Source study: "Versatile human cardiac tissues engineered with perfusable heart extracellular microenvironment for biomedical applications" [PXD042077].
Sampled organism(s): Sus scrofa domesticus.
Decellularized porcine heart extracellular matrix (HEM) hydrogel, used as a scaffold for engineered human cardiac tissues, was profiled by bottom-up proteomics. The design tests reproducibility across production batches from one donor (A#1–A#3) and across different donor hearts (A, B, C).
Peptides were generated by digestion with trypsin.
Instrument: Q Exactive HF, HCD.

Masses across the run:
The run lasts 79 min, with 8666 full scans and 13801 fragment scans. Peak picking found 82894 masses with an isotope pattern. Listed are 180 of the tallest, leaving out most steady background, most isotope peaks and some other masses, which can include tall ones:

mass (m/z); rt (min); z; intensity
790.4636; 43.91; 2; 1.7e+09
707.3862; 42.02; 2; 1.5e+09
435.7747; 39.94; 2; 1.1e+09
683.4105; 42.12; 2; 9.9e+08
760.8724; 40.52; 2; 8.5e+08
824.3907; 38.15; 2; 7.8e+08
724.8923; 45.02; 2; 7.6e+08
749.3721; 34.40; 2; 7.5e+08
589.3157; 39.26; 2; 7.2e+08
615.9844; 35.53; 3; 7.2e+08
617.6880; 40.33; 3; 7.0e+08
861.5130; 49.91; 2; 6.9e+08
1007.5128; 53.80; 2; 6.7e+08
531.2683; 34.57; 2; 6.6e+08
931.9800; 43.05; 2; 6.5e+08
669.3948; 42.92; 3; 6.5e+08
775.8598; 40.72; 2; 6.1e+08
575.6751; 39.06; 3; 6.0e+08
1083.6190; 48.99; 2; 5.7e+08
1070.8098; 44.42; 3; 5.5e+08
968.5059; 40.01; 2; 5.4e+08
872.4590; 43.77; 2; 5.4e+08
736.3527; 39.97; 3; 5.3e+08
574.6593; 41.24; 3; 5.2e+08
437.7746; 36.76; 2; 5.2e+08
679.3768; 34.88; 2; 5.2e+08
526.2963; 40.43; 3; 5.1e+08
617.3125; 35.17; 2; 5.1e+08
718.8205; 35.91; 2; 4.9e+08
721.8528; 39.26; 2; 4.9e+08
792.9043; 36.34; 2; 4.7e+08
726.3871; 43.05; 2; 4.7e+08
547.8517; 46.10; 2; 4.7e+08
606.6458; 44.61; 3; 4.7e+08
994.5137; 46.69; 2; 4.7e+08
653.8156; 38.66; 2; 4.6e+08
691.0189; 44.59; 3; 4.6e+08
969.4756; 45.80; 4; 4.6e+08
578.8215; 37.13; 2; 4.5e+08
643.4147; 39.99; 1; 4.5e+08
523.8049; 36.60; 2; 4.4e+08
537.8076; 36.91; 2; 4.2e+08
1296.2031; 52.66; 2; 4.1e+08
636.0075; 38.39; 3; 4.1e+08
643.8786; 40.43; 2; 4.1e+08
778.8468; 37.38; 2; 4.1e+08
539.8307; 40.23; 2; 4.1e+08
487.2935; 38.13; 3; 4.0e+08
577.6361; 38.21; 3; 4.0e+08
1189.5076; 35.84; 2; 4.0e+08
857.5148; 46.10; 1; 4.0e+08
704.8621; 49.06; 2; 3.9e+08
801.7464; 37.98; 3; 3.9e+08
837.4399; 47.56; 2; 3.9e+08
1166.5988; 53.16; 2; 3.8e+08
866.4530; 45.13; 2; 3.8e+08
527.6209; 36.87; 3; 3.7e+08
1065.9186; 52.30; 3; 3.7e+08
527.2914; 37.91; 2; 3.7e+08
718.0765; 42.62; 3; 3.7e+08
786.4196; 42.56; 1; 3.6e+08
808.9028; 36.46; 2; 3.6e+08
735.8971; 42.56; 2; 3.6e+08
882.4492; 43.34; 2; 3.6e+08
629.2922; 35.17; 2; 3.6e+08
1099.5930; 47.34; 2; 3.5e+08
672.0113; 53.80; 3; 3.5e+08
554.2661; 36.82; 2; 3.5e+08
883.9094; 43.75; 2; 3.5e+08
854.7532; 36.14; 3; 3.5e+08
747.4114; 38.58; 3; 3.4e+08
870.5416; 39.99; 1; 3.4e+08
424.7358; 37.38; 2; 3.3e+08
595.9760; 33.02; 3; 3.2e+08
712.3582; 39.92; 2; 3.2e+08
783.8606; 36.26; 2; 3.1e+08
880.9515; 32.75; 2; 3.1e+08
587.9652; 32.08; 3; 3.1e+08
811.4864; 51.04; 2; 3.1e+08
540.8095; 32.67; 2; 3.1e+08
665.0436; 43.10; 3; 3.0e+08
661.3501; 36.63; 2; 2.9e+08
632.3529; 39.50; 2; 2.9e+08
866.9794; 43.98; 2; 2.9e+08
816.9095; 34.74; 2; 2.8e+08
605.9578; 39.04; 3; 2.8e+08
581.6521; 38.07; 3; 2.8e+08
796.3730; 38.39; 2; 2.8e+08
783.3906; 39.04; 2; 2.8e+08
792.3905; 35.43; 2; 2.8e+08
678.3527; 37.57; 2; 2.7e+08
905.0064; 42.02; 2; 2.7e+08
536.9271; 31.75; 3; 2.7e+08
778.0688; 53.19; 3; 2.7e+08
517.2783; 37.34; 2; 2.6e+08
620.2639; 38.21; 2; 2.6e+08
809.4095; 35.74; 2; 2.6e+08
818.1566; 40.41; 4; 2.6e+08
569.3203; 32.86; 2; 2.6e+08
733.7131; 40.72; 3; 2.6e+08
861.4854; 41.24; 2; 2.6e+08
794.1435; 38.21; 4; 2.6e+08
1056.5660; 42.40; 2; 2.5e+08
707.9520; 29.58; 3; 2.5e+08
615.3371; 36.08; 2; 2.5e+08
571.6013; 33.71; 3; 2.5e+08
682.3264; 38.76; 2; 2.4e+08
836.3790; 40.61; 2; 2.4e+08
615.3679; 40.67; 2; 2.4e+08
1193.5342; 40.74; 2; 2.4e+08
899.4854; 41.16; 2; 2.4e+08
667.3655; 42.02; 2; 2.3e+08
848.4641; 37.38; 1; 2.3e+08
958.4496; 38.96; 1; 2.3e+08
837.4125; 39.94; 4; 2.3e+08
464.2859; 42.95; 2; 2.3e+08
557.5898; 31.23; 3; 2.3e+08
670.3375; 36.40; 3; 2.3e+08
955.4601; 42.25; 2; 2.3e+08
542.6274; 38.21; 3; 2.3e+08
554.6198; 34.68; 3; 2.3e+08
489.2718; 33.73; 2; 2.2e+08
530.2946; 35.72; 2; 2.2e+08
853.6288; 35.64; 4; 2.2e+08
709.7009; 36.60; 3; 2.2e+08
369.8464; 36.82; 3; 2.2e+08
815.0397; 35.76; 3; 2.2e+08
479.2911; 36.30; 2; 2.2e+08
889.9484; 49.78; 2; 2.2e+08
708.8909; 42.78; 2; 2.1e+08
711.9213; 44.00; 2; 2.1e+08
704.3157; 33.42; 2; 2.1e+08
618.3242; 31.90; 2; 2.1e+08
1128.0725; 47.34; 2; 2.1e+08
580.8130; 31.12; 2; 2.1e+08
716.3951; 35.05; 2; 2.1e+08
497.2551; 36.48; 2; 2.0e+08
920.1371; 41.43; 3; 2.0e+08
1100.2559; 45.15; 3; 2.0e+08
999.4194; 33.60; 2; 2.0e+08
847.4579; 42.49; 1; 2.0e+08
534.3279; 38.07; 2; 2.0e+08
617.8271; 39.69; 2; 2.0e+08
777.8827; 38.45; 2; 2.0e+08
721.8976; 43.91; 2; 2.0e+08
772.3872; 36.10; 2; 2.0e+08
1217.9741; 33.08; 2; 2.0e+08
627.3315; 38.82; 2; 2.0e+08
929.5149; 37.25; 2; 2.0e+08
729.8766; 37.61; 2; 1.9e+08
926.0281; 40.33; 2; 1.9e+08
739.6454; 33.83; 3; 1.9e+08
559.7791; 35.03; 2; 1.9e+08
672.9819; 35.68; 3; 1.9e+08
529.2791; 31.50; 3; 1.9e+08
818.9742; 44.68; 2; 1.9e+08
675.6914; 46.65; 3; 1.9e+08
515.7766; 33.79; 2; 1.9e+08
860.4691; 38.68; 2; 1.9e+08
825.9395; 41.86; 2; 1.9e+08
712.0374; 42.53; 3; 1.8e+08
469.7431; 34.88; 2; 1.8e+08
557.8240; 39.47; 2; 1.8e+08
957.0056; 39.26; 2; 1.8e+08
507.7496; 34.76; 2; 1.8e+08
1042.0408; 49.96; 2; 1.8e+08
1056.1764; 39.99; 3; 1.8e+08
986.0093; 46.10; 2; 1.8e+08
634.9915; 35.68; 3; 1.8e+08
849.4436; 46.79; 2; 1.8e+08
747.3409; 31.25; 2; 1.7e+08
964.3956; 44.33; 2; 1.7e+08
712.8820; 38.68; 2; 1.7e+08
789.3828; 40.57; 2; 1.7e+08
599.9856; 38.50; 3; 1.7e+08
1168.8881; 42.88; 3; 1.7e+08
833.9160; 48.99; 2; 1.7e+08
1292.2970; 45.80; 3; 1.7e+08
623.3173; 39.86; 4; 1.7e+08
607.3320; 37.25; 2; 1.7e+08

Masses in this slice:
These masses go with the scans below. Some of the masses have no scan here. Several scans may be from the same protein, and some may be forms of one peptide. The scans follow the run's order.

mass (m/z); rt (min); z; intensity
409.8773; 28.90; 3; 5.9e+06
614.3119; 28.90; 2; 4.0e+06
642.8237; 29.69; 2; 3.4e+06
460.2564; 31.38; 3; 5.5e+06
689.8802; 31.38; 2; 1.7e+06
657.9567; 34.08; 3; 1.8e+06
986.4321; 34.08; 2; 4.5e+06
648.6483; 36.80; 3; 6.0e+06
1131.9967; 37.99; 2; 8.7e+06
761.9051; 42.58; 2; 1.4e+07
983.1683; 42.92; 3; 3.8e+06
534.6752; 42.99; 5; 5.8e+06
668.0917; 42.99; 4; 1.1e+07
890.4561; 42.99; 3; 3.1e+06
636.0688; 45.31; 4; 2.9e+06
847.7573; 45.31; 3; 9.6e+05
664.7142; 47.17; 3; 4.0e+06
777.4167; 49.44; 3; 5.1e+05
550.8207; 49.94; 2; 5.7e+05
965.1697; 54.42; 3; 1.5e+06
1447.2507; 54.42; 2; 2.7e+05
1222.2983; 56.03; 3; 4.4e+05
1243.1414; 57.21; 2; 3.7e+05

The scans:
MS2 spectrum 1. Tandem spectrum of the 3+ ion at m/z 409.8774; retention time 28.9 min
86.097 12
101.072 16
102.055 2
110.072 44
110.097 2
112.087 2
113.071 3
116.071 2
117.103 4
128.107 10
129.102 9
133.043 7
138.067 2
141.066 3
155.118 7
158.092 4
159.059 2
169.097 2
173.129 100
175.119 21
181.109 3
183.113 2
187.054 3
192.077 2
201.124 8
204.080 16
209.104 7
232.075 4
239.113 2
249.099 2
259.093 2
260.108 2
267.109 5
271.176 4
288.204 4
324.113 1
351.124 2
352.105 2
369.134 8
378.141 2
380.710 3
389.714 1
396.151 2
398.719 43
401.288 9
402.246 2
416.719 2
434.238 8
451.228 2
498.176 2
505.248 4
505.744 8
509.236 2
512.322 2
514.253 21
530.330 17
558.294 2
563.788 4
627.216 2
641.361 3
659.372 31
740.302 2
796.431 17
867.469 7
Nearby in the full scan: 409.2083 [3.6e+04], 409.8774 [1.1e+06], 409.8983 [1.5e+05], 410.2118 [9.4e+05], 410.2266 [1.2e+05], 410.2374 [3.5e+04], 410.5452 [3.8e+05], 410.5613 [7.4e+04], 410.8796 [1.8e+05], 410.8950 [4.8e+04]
Matched peaks:
- y1, 175.12
- y2, 288.20
- y3, 401.29
- y4, 530.33
- y5, 659.37
- y6, 796.43
- y6++, 398.72
- y7, 867.47
- y7++, 434.24
- y8++, 514.25
- y9++, 563.79
- b2, 201.12
- y1-NH3, 158.09
- y2-NH3, 271.18
- y4-H2O, 512.32
- y5-H2O, 641.36
- y6-H2O++, 389.71
- y8-H2O++, 505.25
- y8-NH3++, 505.74
- b2-H2O, 183.11
- a2, 173.13
- int AH-CO, 181.11
- int C[Carbamidomethyl]A-CO, 204.08
- int AH, 209.10
- int C[Carbamidomethyl]A, 232.08
- int HE-CO, 239.11
- int HE-H2O, 249.10
- int EE, 259.09
- int VC[Carbamidomethyl], 260.11
- int HE, 267.11
- int C[Carbamidomethyl]AH, 369.13
- int HEE-H2O, 378.14
- int HEE, 396.15
- int C[Carbamidomethyl]AHE, 498.18
- int HEEL, 509.24
- immonium L/I, 86.10
- immonium E, 102.06
- immonium H, 110.07
- immonium R-NH3, 112.09
- immonium C(cam), 133.04
Call: TVC[Carbamidomethyl]AHEELLR (prob. 99%)
Protein: Microfibril associated protein 2 (A0A8D0TWJ5)

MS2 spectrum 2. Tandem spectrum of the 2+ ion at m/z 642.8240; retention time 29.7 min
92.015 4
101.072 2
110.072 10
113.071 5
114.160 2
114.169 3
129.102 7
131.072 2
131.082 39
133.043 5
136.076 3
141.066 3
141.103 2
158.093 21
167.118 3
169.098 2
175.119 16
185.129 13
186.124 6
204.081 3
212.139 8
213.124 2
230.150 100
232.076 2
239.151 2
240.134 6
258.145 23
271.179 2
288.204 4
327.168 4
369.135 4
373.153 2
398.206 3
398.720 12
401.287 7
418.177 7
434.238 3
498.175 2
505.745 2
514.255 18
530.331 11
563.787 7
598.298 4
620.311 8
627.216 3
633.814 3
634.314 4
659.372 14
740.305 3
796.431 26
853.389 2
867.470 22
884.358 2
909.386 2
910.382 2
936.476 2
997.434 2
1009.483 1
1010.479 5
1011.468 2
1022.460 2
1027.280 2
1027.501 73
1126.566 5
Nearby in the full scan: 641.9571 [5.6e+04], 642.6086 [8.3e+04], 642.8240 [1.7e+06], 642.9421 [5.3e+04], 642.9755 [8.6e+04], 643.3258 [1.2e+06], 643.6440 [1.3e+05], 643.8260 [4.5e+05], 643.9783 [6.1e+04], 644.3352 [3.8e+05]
Against scan 1, this peptide measures about 57.02 Da heavier. The peaks in common include that scan's y4, y5, y6, y6++, y7, y7++, y8++ and y9++. Shifted by that mass: that scan's b2 to 258.15.
Matched peaks:
- y1, 175.12
- y2, 288.20
- y3, 401.29
- y4, 530.33
- y5, 659.37
- y6, 796.43
- y6++, 398.72
- y7, 867.47
- y7++, 434.24
- y8, 1027.50
- y8++, 514.26
- y9, 1126.57
- y9++, 563.79
- b2, 258.15
- b3, 418.18
- b7, 884.36
- b8, 997.43
- y1-NH3, 158.09
- y2-NH3, 271.18
- y8-H2O, 1009.48
- y8-NH3, 1010.48
- y8-NH3++, 505.75
- b2-H2O, 240.13
- a1, 131.08
- a2, 230.15
- p-H2O++, 633.81
- p-NH3++, 634.31
- int C[Carbamidomethyl]A-CO, 204.08
- int C[Carbamidomethyl]A, 232.08
- int C[Carbamidomethyl]AH, 369.14
- int C[Carbamidomethyl]AHE, 498.18
- immonium H, 110.07
- immonium C(cam), 133.04
Call: [Carbamidomethyl]-TVC[Carbamidomethyl]AHEELLR (prob. 80%); else anything else (prob. 20%)
Protein: Microfibril associated protein 2 (A0A8D0TWJ5), if the peptide is right

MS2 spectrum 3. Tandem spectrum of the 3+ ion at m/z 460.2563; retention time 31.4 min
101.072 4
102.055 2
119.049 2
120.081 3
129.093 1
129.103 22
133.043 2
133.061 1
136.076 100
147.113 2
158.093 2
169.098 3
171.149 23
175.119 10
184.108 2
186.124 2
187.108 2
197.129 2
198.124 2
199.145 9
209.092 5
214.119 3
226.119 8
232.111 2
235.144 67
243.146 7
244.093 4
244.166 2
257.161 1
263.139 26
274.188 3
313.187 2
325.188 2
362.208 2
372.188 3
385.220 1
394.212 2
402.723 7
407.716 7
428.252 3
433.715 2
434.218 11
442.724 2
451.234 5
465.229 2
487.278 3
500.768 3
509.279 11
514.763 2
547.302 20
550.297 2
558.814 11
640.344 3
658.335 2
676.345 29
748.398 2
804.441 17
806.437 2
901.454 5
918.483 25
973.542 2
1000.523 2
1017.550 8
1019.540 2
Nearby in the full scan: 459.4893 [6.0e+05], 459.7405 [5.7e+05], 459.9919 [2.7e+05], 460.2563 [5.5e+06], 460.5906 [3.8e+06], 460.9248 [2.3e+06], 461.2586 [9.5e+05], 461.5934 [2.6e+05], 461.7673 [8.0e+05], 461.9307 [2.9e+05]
Matched peaks:
- y1, 175.12
- y2, 274.19
- y3, 434.22
- y4, 547.30
- y5, 676.35
- y6, 804.44
- y6++, 402.72
- y7, 918.48
- y8, 1017.55
- y8++, 509.28
- y9++, 558.81
- y10++, 640.34
- b2, 263.14
- b3, 362.21
- y1-NH3, 158.09
- y2-NH3, 257.16
- y5-H2O, 658.34
- y6-NH3++, 394.21
- y7-NH3, 901.45
- y7-NH3++, 451.23
- y8-NH3, 1000.52
- y8-NH3++, 500.77
- y9-NH3++, 550.30
- a2, 235.14
- int VV-CO, 171.15
- int VN-CO, 186.12
- int VV, 199.15
- int VN, 214.12
- int NK, 243.15
- int VVN, 313.19
- int NKE, 372.19
- immonium E, 102.06
- immonium C(cam), 133.04
- immonium Y, 136.08
Call: VYVVNKEIC[Carbamidomethyl]VR (prob. 99%)
Protein: Microfibril associated protein 2 (A0A8D0TWJ5)

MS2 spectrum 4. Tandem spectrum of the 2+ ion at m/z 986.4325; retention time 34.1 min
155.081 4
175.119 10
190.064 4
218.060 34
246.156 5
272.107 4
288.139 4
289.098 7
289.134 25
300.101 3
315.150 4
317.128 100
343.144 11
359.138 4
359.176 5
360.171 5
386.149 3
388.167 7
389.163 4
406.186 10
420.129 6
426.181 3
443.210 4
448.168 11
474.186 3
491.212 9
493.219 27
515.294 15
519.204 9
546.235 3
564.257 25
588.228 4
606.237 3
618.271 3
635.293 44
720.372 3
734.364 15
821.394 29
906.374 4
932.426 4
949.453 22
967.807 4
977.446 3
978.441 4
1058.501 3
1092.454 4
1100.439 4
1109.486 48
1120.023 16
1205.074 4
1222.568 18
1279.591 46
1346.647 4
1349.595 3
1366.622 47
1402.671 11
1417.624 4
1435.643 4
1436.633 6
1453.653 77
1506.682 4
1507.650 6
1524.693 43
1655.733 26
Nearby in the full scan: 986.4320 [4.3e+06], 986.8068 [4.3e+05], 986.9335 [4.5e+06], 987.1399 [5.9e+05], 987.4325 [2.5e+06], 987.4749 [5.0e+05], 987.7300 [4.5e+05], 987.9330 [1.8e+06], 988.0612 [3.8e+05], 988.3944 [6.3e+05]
Matched peaks:
- y1, 175.12
- y2, 246.16
- y3, 406.19
- y4, 493.22
- y5, 564.26
- y6, 635.29
- y7, 734.36
- y8, 821.39
- y9, 949.45
- y10, 1109.49
- y11, 1222.57
- y12, 1279.59
- y13, 1366.62
- y14, 1453.65
- y15, 1524.69
- y16, 1655.73
- b2, 218.06
- b3, 317.13
- b4, 448.17
- b5, 519.20
- b6, 606.24
- y3-NH3, 389.16
- y6-NH3, 618.27
- y9-NH3, 932.43
- y10-NH3, 1092.45
- y13-NH3, 1349.60
- y14-H2O, 1435.64
- y14-NH3, 1436.63
- y15-H2O, 1506.68
- b6-H2O, 588.23
- a2, 190.06
- a3, 289.13
- a5, 491.21
- int GVM, 288.14
- int C[Carbamidomethyl]Q, 289.10
- int GVMA, 359.18
Call: C[Carbamidomethyl]GVMASSGLC[Carbamidomethyl]QSVAASC[Carbamidomethyl]AR (prob. 99%)
Protein: Microfibril associated protein 2 (A0A8D0TWJ5)

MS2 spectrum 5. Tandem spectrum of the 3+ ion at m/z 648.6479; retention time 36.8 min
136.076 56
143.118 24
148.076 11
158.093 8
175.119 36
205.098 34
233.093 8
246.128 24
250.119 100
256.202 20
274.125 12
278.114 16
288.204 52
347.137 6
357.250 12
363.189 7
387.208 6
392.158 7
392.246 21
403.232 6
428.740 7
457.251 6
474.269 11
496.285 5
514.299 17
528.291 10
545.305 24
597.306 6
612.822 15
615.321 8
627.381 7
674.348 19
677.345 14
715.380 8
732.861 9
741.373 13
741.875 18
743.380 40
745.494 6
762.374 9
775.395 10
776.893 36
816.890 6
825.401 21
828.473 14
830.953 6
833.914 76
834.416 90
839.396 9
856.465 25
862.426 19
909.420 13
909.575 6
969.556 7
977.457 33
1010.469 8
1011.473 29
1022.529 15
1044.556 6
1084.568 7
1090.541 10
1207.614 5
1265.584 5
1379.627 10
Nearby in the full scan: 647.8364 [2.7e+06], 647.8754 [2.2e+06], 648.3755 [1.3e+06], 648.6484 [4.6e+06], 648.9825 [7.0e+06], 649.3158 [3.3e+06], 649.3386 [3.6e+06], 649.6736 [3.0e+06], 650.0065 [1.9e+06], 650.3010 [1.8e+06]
Matched peaks: no assignments
Call: none found

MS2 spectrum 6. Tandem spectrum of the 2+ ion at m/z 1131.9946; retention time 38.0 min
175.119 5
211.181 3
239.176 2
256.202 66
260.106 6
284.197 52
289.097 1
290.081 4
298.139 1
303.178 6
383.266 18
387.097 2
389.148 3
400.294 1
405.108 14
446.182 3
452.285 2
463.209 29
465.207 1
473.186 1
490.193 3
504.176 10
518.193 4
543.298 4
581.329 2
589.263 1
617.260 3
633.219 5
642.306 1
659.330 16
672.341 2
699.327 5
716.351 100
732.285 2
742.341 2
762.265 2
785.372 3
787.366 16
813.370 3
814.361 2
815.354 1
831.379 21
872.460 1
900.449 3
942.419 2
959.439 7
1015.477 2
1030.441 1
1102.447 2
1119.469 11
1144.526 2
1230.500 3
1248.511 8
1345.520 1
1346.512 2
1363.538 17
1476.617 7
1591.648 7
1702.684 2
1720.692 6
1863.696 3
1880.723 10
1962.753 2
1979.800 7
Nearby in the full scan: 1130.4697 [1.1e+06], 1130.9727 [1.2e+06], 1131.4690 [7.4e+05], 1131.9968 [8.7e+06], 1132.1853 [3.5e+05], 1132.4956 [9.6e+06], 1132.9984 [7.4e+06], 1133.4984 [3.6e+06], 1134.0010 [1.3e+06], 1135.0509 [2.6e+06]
Matched peaks: no assignments
Call: no confident match

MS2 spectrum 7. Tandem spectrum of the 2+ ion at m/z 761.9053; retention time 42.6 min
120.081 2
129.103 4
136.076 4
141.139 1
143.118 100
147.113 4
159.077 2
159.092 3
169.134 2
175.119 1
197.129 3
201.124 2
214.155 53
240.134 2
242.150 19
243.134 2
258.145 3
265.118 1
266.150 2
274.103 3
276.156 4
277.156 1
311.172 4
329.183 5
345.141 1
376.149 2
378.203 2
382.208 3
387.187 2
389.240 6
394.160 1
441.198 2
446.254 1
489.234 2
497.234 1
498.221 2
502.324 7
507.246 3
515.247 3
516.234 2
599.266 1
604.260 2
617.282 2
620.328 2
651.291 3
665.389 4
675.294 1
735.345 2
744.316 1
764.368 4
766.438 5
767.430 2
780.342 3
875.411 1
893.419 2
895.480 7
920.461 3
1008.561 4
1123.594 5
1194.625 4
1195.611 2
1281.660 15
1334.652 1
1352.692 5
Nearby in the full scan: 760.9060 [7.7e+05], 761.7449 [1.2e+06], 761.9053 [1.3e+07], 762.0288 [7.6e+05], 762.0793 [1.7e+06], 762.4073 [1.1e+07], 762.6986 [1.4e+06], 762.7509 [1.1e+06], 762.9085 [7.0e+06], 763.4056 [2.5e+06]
Matched peaks: no assignments
Call: unidentified

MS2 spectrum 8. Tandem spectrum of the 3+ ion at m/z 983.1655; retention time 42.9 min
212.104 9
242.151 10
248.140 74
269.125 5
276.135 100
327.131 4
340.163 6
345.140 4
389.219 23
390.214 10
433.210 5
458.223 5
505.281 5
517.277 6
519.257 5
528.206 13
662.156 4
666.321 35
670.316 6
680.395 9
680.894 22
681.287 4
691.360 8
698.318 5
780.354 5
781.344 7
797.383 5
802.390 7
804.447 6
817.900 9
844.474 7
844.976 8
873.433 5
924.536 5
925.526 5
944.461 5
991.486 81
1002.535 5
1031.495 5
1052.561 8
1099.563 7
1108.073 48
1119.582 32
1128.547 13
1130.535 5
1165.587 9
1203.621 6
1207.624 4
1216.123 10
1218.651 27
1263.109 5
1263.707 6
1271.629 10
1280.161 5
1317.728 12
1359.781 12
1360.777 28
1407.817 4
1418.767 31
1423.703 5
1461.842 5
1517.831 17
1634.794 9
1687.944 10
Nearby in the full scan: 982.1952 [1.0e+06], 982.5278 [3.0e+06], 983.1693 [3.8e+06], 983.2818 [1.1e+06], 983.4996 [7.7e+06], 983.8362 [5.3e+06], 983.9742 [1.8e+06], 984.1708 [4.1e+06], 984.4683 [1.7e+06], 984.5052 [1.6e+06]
Matched peaks:
- y3, 390.21
- y4, 519.26
- y5, 666.32
- y6, 781.34
- y8, 991.49
- y9, 1119.58
- y10, 1218.65
- y11, 1317.73
- y12, 1418.77
- y13, 1517.83
- y15, 1687.94
- y15++, 844.47
- y18++, 1002.54
- y20++, 1108.07
- y21++, 1165.59
- y22++, 1216.12
- b2, 276.14
- b3, 389.22
- b4, 517.28
- b8, 944.46
- y20-NH3++, 1099.56
- y23-NH3++, 1271.63
- a2, 248.14
- int PN, 212.10
- int IQ, 242.15
- int DPN, 327.13
- int QTD, 345.14
- int IQTD, 458.22
- int PNSND, 528.21
- y15++ isotope, 844.98
Call: [Carbamidomethyl]-FAIQTDPNSNDGLVTVVKPIDFETNR (prob. 75%); else anything else (prob. 25%)
Protein: Cadherin-2 (CDH2, A0A4X1VGU7), if the peptide is right

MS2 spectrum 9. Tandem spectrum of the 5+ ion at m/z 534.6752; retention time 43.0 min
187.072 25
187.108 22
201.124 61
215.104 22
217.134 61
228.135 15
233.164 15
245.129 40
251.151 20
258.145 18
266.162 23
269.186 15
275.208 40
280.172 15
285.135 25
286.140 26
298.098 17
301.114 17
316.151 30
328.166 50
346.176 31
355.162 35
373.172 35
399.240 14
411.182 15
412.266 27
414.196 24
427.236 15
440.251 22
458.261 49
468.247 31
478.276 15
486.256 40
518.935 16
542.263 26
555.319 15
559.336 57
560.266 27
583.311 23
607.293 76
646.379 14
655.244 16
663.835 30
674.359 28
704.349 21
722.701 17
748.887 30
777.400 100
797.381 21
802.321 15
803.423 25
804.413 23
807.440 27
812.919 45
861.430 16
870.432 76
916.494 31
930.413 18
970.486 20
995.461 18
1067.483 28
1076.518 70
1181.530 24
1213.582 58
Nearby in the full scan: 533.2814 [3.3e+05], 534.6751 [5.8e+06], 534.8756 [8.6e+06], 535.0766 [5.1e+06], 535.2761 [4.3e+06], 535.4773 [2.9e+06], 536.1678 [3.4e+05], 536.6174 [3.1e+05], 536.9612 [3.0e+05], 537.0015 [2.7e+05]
Matched peaks:
- y2, 275.21
- y3, 412.27
- y4, 559.34
- y4++, 280.17
- y5, 674.36
- y7, 916.49
- y8, 1076.52
- y9, 1213.58
- y9++, 607.29
- y10++, 663.84
- y12++, 748.89
- y13++, 777.40
- y14++, 812.92
- y15++, 870.43
- y17++, 970.49
- b2, 201.12
- b3, 316.15
- b4, 373.17
- b5, 486.26
- b6, 583.31
- y14-NH3++, 804.41
- b4-H2O, 355.16
- b5-H2O, 468.25
- a5, 458.26
- int DA, 187.07
- int VD-CO, 187.11
- int VD, 215.10
- int PF-CO, 217.13
- int GGL, 228.14
- int PF, 245.13
- int IH, 251.15
- int HK, 266.16
- int FH, 285.14
- int LDG, 286.14
- int HC[Carbamidomethyl], 298.10
- int DAGG, 301.11
- int PFT-H2O, 328.17
- int PFT, 346.18
- int IHC[Carbamidomethyl], 411.18
Call: SLDGIPFTVDAGGLIHC[Carbamidomethyl]IEDFHKK (prob. 99%)
Protein: LIM domain containing preferred translocation partner in lipoma (A0A8D1D2G4)

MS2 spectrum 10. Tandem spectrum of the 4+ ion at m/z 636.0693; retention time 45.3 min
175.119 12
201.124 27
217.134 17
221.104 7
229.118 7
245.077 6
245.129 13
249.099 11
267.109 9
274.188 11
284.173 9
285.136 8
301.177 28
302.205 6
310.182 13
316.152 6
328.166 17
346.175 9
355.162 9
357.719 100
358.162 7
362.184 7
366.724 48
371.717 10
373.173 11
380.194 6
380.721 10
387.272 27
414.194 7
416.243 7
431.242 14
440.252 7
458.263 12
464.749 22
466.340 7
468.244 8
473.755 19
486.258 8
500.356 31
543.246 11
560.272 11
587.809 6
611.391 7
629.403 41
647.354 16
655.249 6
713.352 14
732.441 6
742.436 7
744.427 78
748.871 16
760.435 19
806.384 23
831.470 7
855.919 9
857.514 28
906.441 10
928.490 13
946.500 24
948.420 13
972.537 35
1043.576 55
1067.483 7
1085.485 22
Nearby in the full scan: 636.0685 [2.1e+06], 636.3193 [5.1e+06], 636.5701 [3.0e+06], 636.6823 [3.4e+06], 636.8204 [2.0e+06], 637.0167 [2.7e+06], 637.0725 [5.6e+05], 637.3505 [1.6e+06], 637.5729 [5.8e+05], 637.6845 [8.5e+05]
Compared with scan 9, the neutral mass is about 128.09 Da lighter. The peaks in common include scan 9's b2, b3, b4 and b5. Shifted by that mass, divided by the ion's charge: that scan's y3 to 284.17 (y2 here), y4 to 431.24 (y3 here), y8 to 948.42 (y7 here), y9 to 1085.49 (y8 here), y9++ to 543.25 (y8++ here).
Matched peaks:
- y2, 284.17
- y3, 431.24
- y7, 948.42
- y8, 1085.49
- y8++, 543.25
- y12++, 713.35
- y13++, 748.87
- y14++, 806.38
- y15++, 855.92
- y16++, 906.44
- b2, 201.12
- b3, 316.15
- b4, 373.17
- b5, 486.26
- y8-H2O, 1067.48
- b4-H2O, 355.16
- b5-H2O, 468.24
- a5, 458.26
- int PFT-H2O, 328.17
- int PFT, 346.18
- int IED, 358.16
- int PFTVD, 560.27
Call: SLDGIPFTVDAGGLIHC[Carbamidomethyl]IEDFHK (prob. 99%)
Protein: LIM domain containing preferred translocation partner in lipoma (A0A8D1D2G4)

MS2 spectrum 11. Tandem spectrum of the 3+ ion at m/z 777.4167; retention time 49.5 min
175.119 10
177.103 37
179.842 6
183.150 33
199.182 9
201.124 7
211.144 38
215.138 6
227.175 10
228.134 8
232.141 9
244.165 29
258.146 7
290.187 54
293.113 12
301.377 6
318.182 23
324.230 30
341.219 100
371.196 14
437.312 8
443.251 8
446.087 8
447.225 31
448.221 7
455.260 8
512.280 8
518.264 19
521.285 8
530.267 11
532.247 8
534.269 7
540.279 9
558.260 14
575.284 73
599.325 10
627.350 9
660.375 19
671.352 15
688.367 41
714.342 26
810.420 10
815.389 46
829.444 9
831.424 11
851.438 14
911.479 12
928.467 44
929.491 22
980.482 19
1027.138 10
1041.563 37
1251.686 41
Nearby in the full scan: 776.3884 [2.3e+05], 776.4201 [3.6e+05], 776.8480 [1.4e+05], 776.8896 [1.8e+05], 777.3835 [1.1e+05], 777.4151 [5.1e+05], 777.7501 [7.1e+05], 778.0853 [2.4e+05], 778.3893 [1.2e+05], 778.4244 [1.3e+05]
Matched peaks:
- y2, 244.17
- y3, 341.22
- y4, 455.26
- y4++, 228.13
- y5, 512.28
- y6, 599.33
- y7, 714.34
- y8, 815.39
- y9, 928.47
- y10, 1041.56
- y10++, 521.29
- y12, 1251.69
- b2, 318.18
- b3, 447.23
- b4, 518.26
- b5, 575.28
- b6, 688.37
- b7, 851.44
- b8, 980.48
- a1, 177.10
- a2, 290.19
- a6, 660.38
- int PI-CO, 183.15
- int II-CO, 199.18
- int PI, 211.14
- int IT, 215.14
- int II, 227.18
- int YE, 293.11
- int PII, 324.23
- int LEAG, 371.20
- int PIII, 437.31
- int IITD, 443.25
Call: [Carbamidomethyl]-FLEAGIYEVPIIITDSGNPPK (prob. 70%); else anything else (prob. 30%)
Protein: Cadherin-2 (CDH2, A0A4X1VGU7), if the peptide is right

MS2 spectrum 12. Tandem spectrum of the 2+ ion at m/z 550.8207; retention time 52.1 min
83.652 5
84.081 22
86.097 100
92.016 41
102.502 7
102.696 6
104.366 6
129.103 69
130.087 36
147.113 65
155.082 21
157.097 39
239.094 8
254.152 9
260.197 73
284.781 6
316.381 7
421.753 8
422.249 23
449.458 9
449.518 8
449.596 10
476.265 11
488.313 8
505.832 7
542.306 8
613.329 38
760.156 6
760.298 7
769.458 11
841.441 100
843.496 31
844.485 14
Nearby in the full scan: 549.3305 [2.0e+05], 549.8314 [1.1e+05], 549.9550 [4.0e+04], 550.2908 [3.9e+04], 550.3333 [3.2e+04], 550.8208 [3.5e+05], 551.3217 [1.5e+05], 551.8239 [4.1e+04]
Matched peaks: no assignments
Call: no peptide assigned

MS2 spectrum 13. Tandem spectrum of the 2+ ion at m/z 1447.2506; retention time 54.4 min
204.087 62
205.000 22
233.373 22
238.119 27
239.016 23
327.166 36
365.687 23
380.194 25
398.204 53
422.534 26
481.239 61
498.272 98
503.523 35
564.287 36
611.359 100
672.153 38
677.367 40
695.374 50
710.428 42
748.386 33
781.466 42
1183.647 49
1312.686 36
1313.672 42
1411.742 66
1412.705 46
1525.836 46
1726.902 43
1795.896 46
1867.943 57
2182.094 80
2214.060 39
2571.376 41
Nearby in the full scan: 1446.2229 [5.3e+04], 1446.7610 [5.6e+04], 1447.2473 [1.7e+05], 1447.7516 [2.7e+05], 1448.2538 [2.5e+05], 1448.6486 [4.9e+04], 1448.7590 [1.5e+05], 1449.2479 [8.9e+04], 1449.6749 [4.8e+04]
Matched peaks:
- y4, 498.27
- y5, 611.36
- y6, 710.43
- y7, 781.47
- y11, 1183.65
- y12, 1312.69
- y13, 1411.74
- b4, 327.17
- b5, 398.20
- b3-H2O, 238.12
- b5-H2O, 380.19
- b6-H2O, 481.24
- b8-H2O, 695.37
Call: TGPAATTLADGAAAEALVESSEVAVIGFFK (prob. 90%)
Protein: Protein disulfide-isomerase (P4HB, A0A8D1DZH8)

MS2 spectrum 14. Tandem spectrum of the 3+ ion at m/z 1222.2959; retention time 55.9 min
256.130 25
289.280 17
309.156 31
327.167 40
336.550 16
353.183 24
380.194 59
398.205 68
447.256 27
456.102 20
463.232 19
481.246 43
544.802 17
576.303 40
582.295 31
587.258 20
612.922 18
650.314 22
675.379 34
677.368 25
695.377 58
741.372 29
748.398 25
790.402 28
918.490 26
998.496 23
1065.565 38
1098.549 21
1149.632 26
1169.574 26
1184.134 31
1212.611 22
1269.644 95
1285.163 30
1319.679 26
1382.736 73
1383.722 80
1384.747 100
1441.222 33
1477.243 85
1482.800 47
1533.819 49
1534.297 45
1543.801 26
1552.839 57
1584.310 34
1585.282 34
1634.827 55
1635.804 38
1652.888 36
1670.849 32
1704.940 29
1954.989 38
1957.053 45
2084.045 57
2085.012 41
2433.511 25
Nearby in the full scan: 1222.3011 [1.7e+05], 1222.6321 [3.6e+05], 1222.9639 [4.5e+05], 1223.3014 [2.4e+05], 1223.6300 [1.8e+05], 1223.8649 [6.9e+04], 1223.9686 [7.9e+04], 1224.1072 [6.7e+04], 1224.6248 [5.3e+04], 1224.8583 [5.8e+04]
Against scan 13, this peptide measures about 771.38 Da heavier. The peaks in common include that scan's b4 and b5. Shifted by that mass: that scan's y4 to 1269.64 (y12 here), y5 to 1382.74 (y13 here), y7 to 1552.84 (y15 here), y11 to 1954.99 (y19 here), y12 to 2084.05 (y20 here).
Matched peaks:
- y5, 447.26
- y6, 576.30
- y7, 675.38
- y8, 790.40
- y9, 918.49
- y10, 1065.57
- y11, 1212.61
- y12, 1269.64
- y13, 1382.74
- y15, 1552.84
- y19, 1954.99
- y20, 2084.05
- y23++, 1184.13
- y26++, 1319.68
- y28++, 1383.72
- y29++, 1441.22
- b3, 256.13
- b4, 327.17
- b5, 398.21
- b13, 1098.55
- b14, 1169.57
- b4-H2O, 309.16
- b5-H2O, 380.19
- b6-H2O, 481.25
- b7-H2O, 582.30
- b8-H2O, 695.38
Call: TGPAATTLADGAAAEALVESSEVAVIGFFKDVESAAAK (prob. 99%)
Protein: Protein disulfide-isomerase (P4HB, A0A8D1DZH8)

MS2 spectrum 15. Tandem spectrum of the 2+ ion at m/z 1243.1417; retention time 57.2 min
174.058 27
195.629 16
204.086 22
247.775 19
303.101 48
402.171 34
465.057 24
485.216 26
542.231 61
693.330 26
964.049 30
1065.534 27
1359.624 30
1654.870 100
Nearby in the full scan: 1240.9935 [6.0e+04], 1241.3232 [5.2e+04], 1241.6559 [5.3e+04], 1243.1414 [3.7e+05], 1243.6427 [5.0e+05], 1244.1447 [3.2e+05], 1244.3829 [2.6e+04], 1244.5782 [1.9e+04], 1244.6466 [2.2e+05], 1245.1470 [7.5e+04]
Matched peaks:
- y15, 1654.87
- b1, 174.06
- b2, 303.10
- b3, 402.17
- b4-H2O, 485.22
- b5-H2O, 542.23
Call: [Acetyl]-MEVTGLSAPTVTVFISSSLNSFR (prob. 60%); else anything else (prob. 40%)
Protein: Tubulin-folding cofactor B (TBCB, Q8HXL4), if the peptide is right

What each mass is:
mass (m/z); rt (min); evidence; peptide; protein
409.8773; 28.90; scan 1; TVC[Carbamidomethyl]AHEELLR; Microfibril associated protein 2 (A0A8D0TWJ5)
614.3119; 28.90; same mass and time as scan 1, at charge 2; TVC[Carbamidomethyl]AHEELLR; Microfibril associated protein 2 (A0A8D0TWJ5)
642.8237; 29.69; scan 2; [Carbamidomethyl]-TVC[Carbamidomethyl]AHEELLR (uncertain); Microfibril associated protein 2 (A0A8D0TWJ5), if the peptide is right
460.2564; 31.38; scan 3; VYVVNKEIC[Carbamidomethyl]VR; Microfibril associated protein 2 (A0A8D0TWJ5)
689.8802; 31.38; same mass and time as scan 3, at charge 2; VYVVNKEIC[Carbamidomethyl]VR; Microfibril associated protein 2 (A0A8D0TWJ5)
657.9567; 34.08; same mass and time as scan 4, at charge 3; C[Carbamidomethyl]GVMASSGLC[Carbamidomethyl]QSVAASC[Carbamidomethyl]AR; Microfibril associated protein 2 (A0A8D0TWJ5)
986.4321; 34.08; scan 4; C[Carbamidomethyl]GVMASSGLC[Carbamidomethyl]QSVAASC[Carbamidomethyl]AR; Microfibril associated protein 2 (A0A8D0TWJ5)
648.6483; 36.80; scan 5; unassigned; -
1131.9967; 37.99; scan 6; unassigned; -
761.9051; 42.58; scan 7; unassigned; -
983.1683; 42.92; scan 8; [Carbamidomethyl]-FAIQTDPNSNDGLVTVVKPIDFETNR (uncertain); CDH2, if the peptide is right
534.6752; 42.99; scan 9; SLDGIPFTVDAGGLIHC[Carbamidomethyl]IEDFHKK; LIM domain containing preferred translocation partner in lipoma (A0A8D1D2G4)
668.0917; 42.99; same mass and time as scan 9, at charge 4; SLDGIPFTVDAGGLIHC[Carbamidomethyl]IEDFHKK; LIM domain containing preferred translocation partner in lipoma (A0A8D1D2G4)
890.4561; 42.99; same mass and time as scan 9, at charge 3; SLDGIPFTVDAGGLIHC[Carbamidomethyl]IEDFHKK; LIM domain containing preferred translocation partner in lipoma (A0A8D1D2G4)
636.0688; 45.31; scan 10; SLDGIPFTVDAGGLIHC[Carbamidomethyl]IEDFHK; LIM domain containing preferred translocation partner in lipoma (A0A8D1D2G4)
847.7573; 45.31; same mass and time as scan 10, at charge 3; SLDGIPFTVDAGGLIHC[Carbamidomethyl]IEDFHK; LIM domain containing preferred translocation partner in lipoma (A0A8D1D2G4)
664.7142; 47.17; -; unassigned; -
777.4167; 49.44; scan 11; [Carbamidomethyl]-FLEAGIYEVPIIITDSGNPPK (uncertain); CDH2, if the peptide is right
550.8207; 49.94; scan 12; unassigned; -
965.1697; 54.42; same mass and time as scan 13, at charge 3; TGPAATTLADGAAAEALVESSEVAVIGFFK; P4HB
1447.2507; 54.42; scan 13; TGPAATTLADGAAAEALVESSEVAVIGFFK; P4HB
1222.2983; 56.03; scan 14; TGPAATTLADGAAAEALVESSEVAVIGFFKDVESAAAK; P4HB
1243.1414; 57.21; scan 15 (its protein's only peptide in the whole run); [Acetyl]-MEVTGLSAPTVTVFISSSLNSFR (uncertain); TBCB, if the peptide is right (rests on one peptide)

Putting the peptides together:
- Scans 1, 3 and 4: 3 peptides of Microfibril associated protein 2 (A0A8D0TWJ5). These scans cover residues 171-191 and 202-220 of its 225 residues. Scan 2 may belong here too.
- Scans 9 and 10: 2 peptides of LIM domain containing preferred translocation partner in lipoma (A0A8D1D2G4). These scans cover residues 511-534 of its 615 residues.
- Scans 13 and 14: 2 peptides of Protein disulfide-isomerase (P4HB, A0A8D1DZH8). These scans cover residues 133-170 of its 623 residues.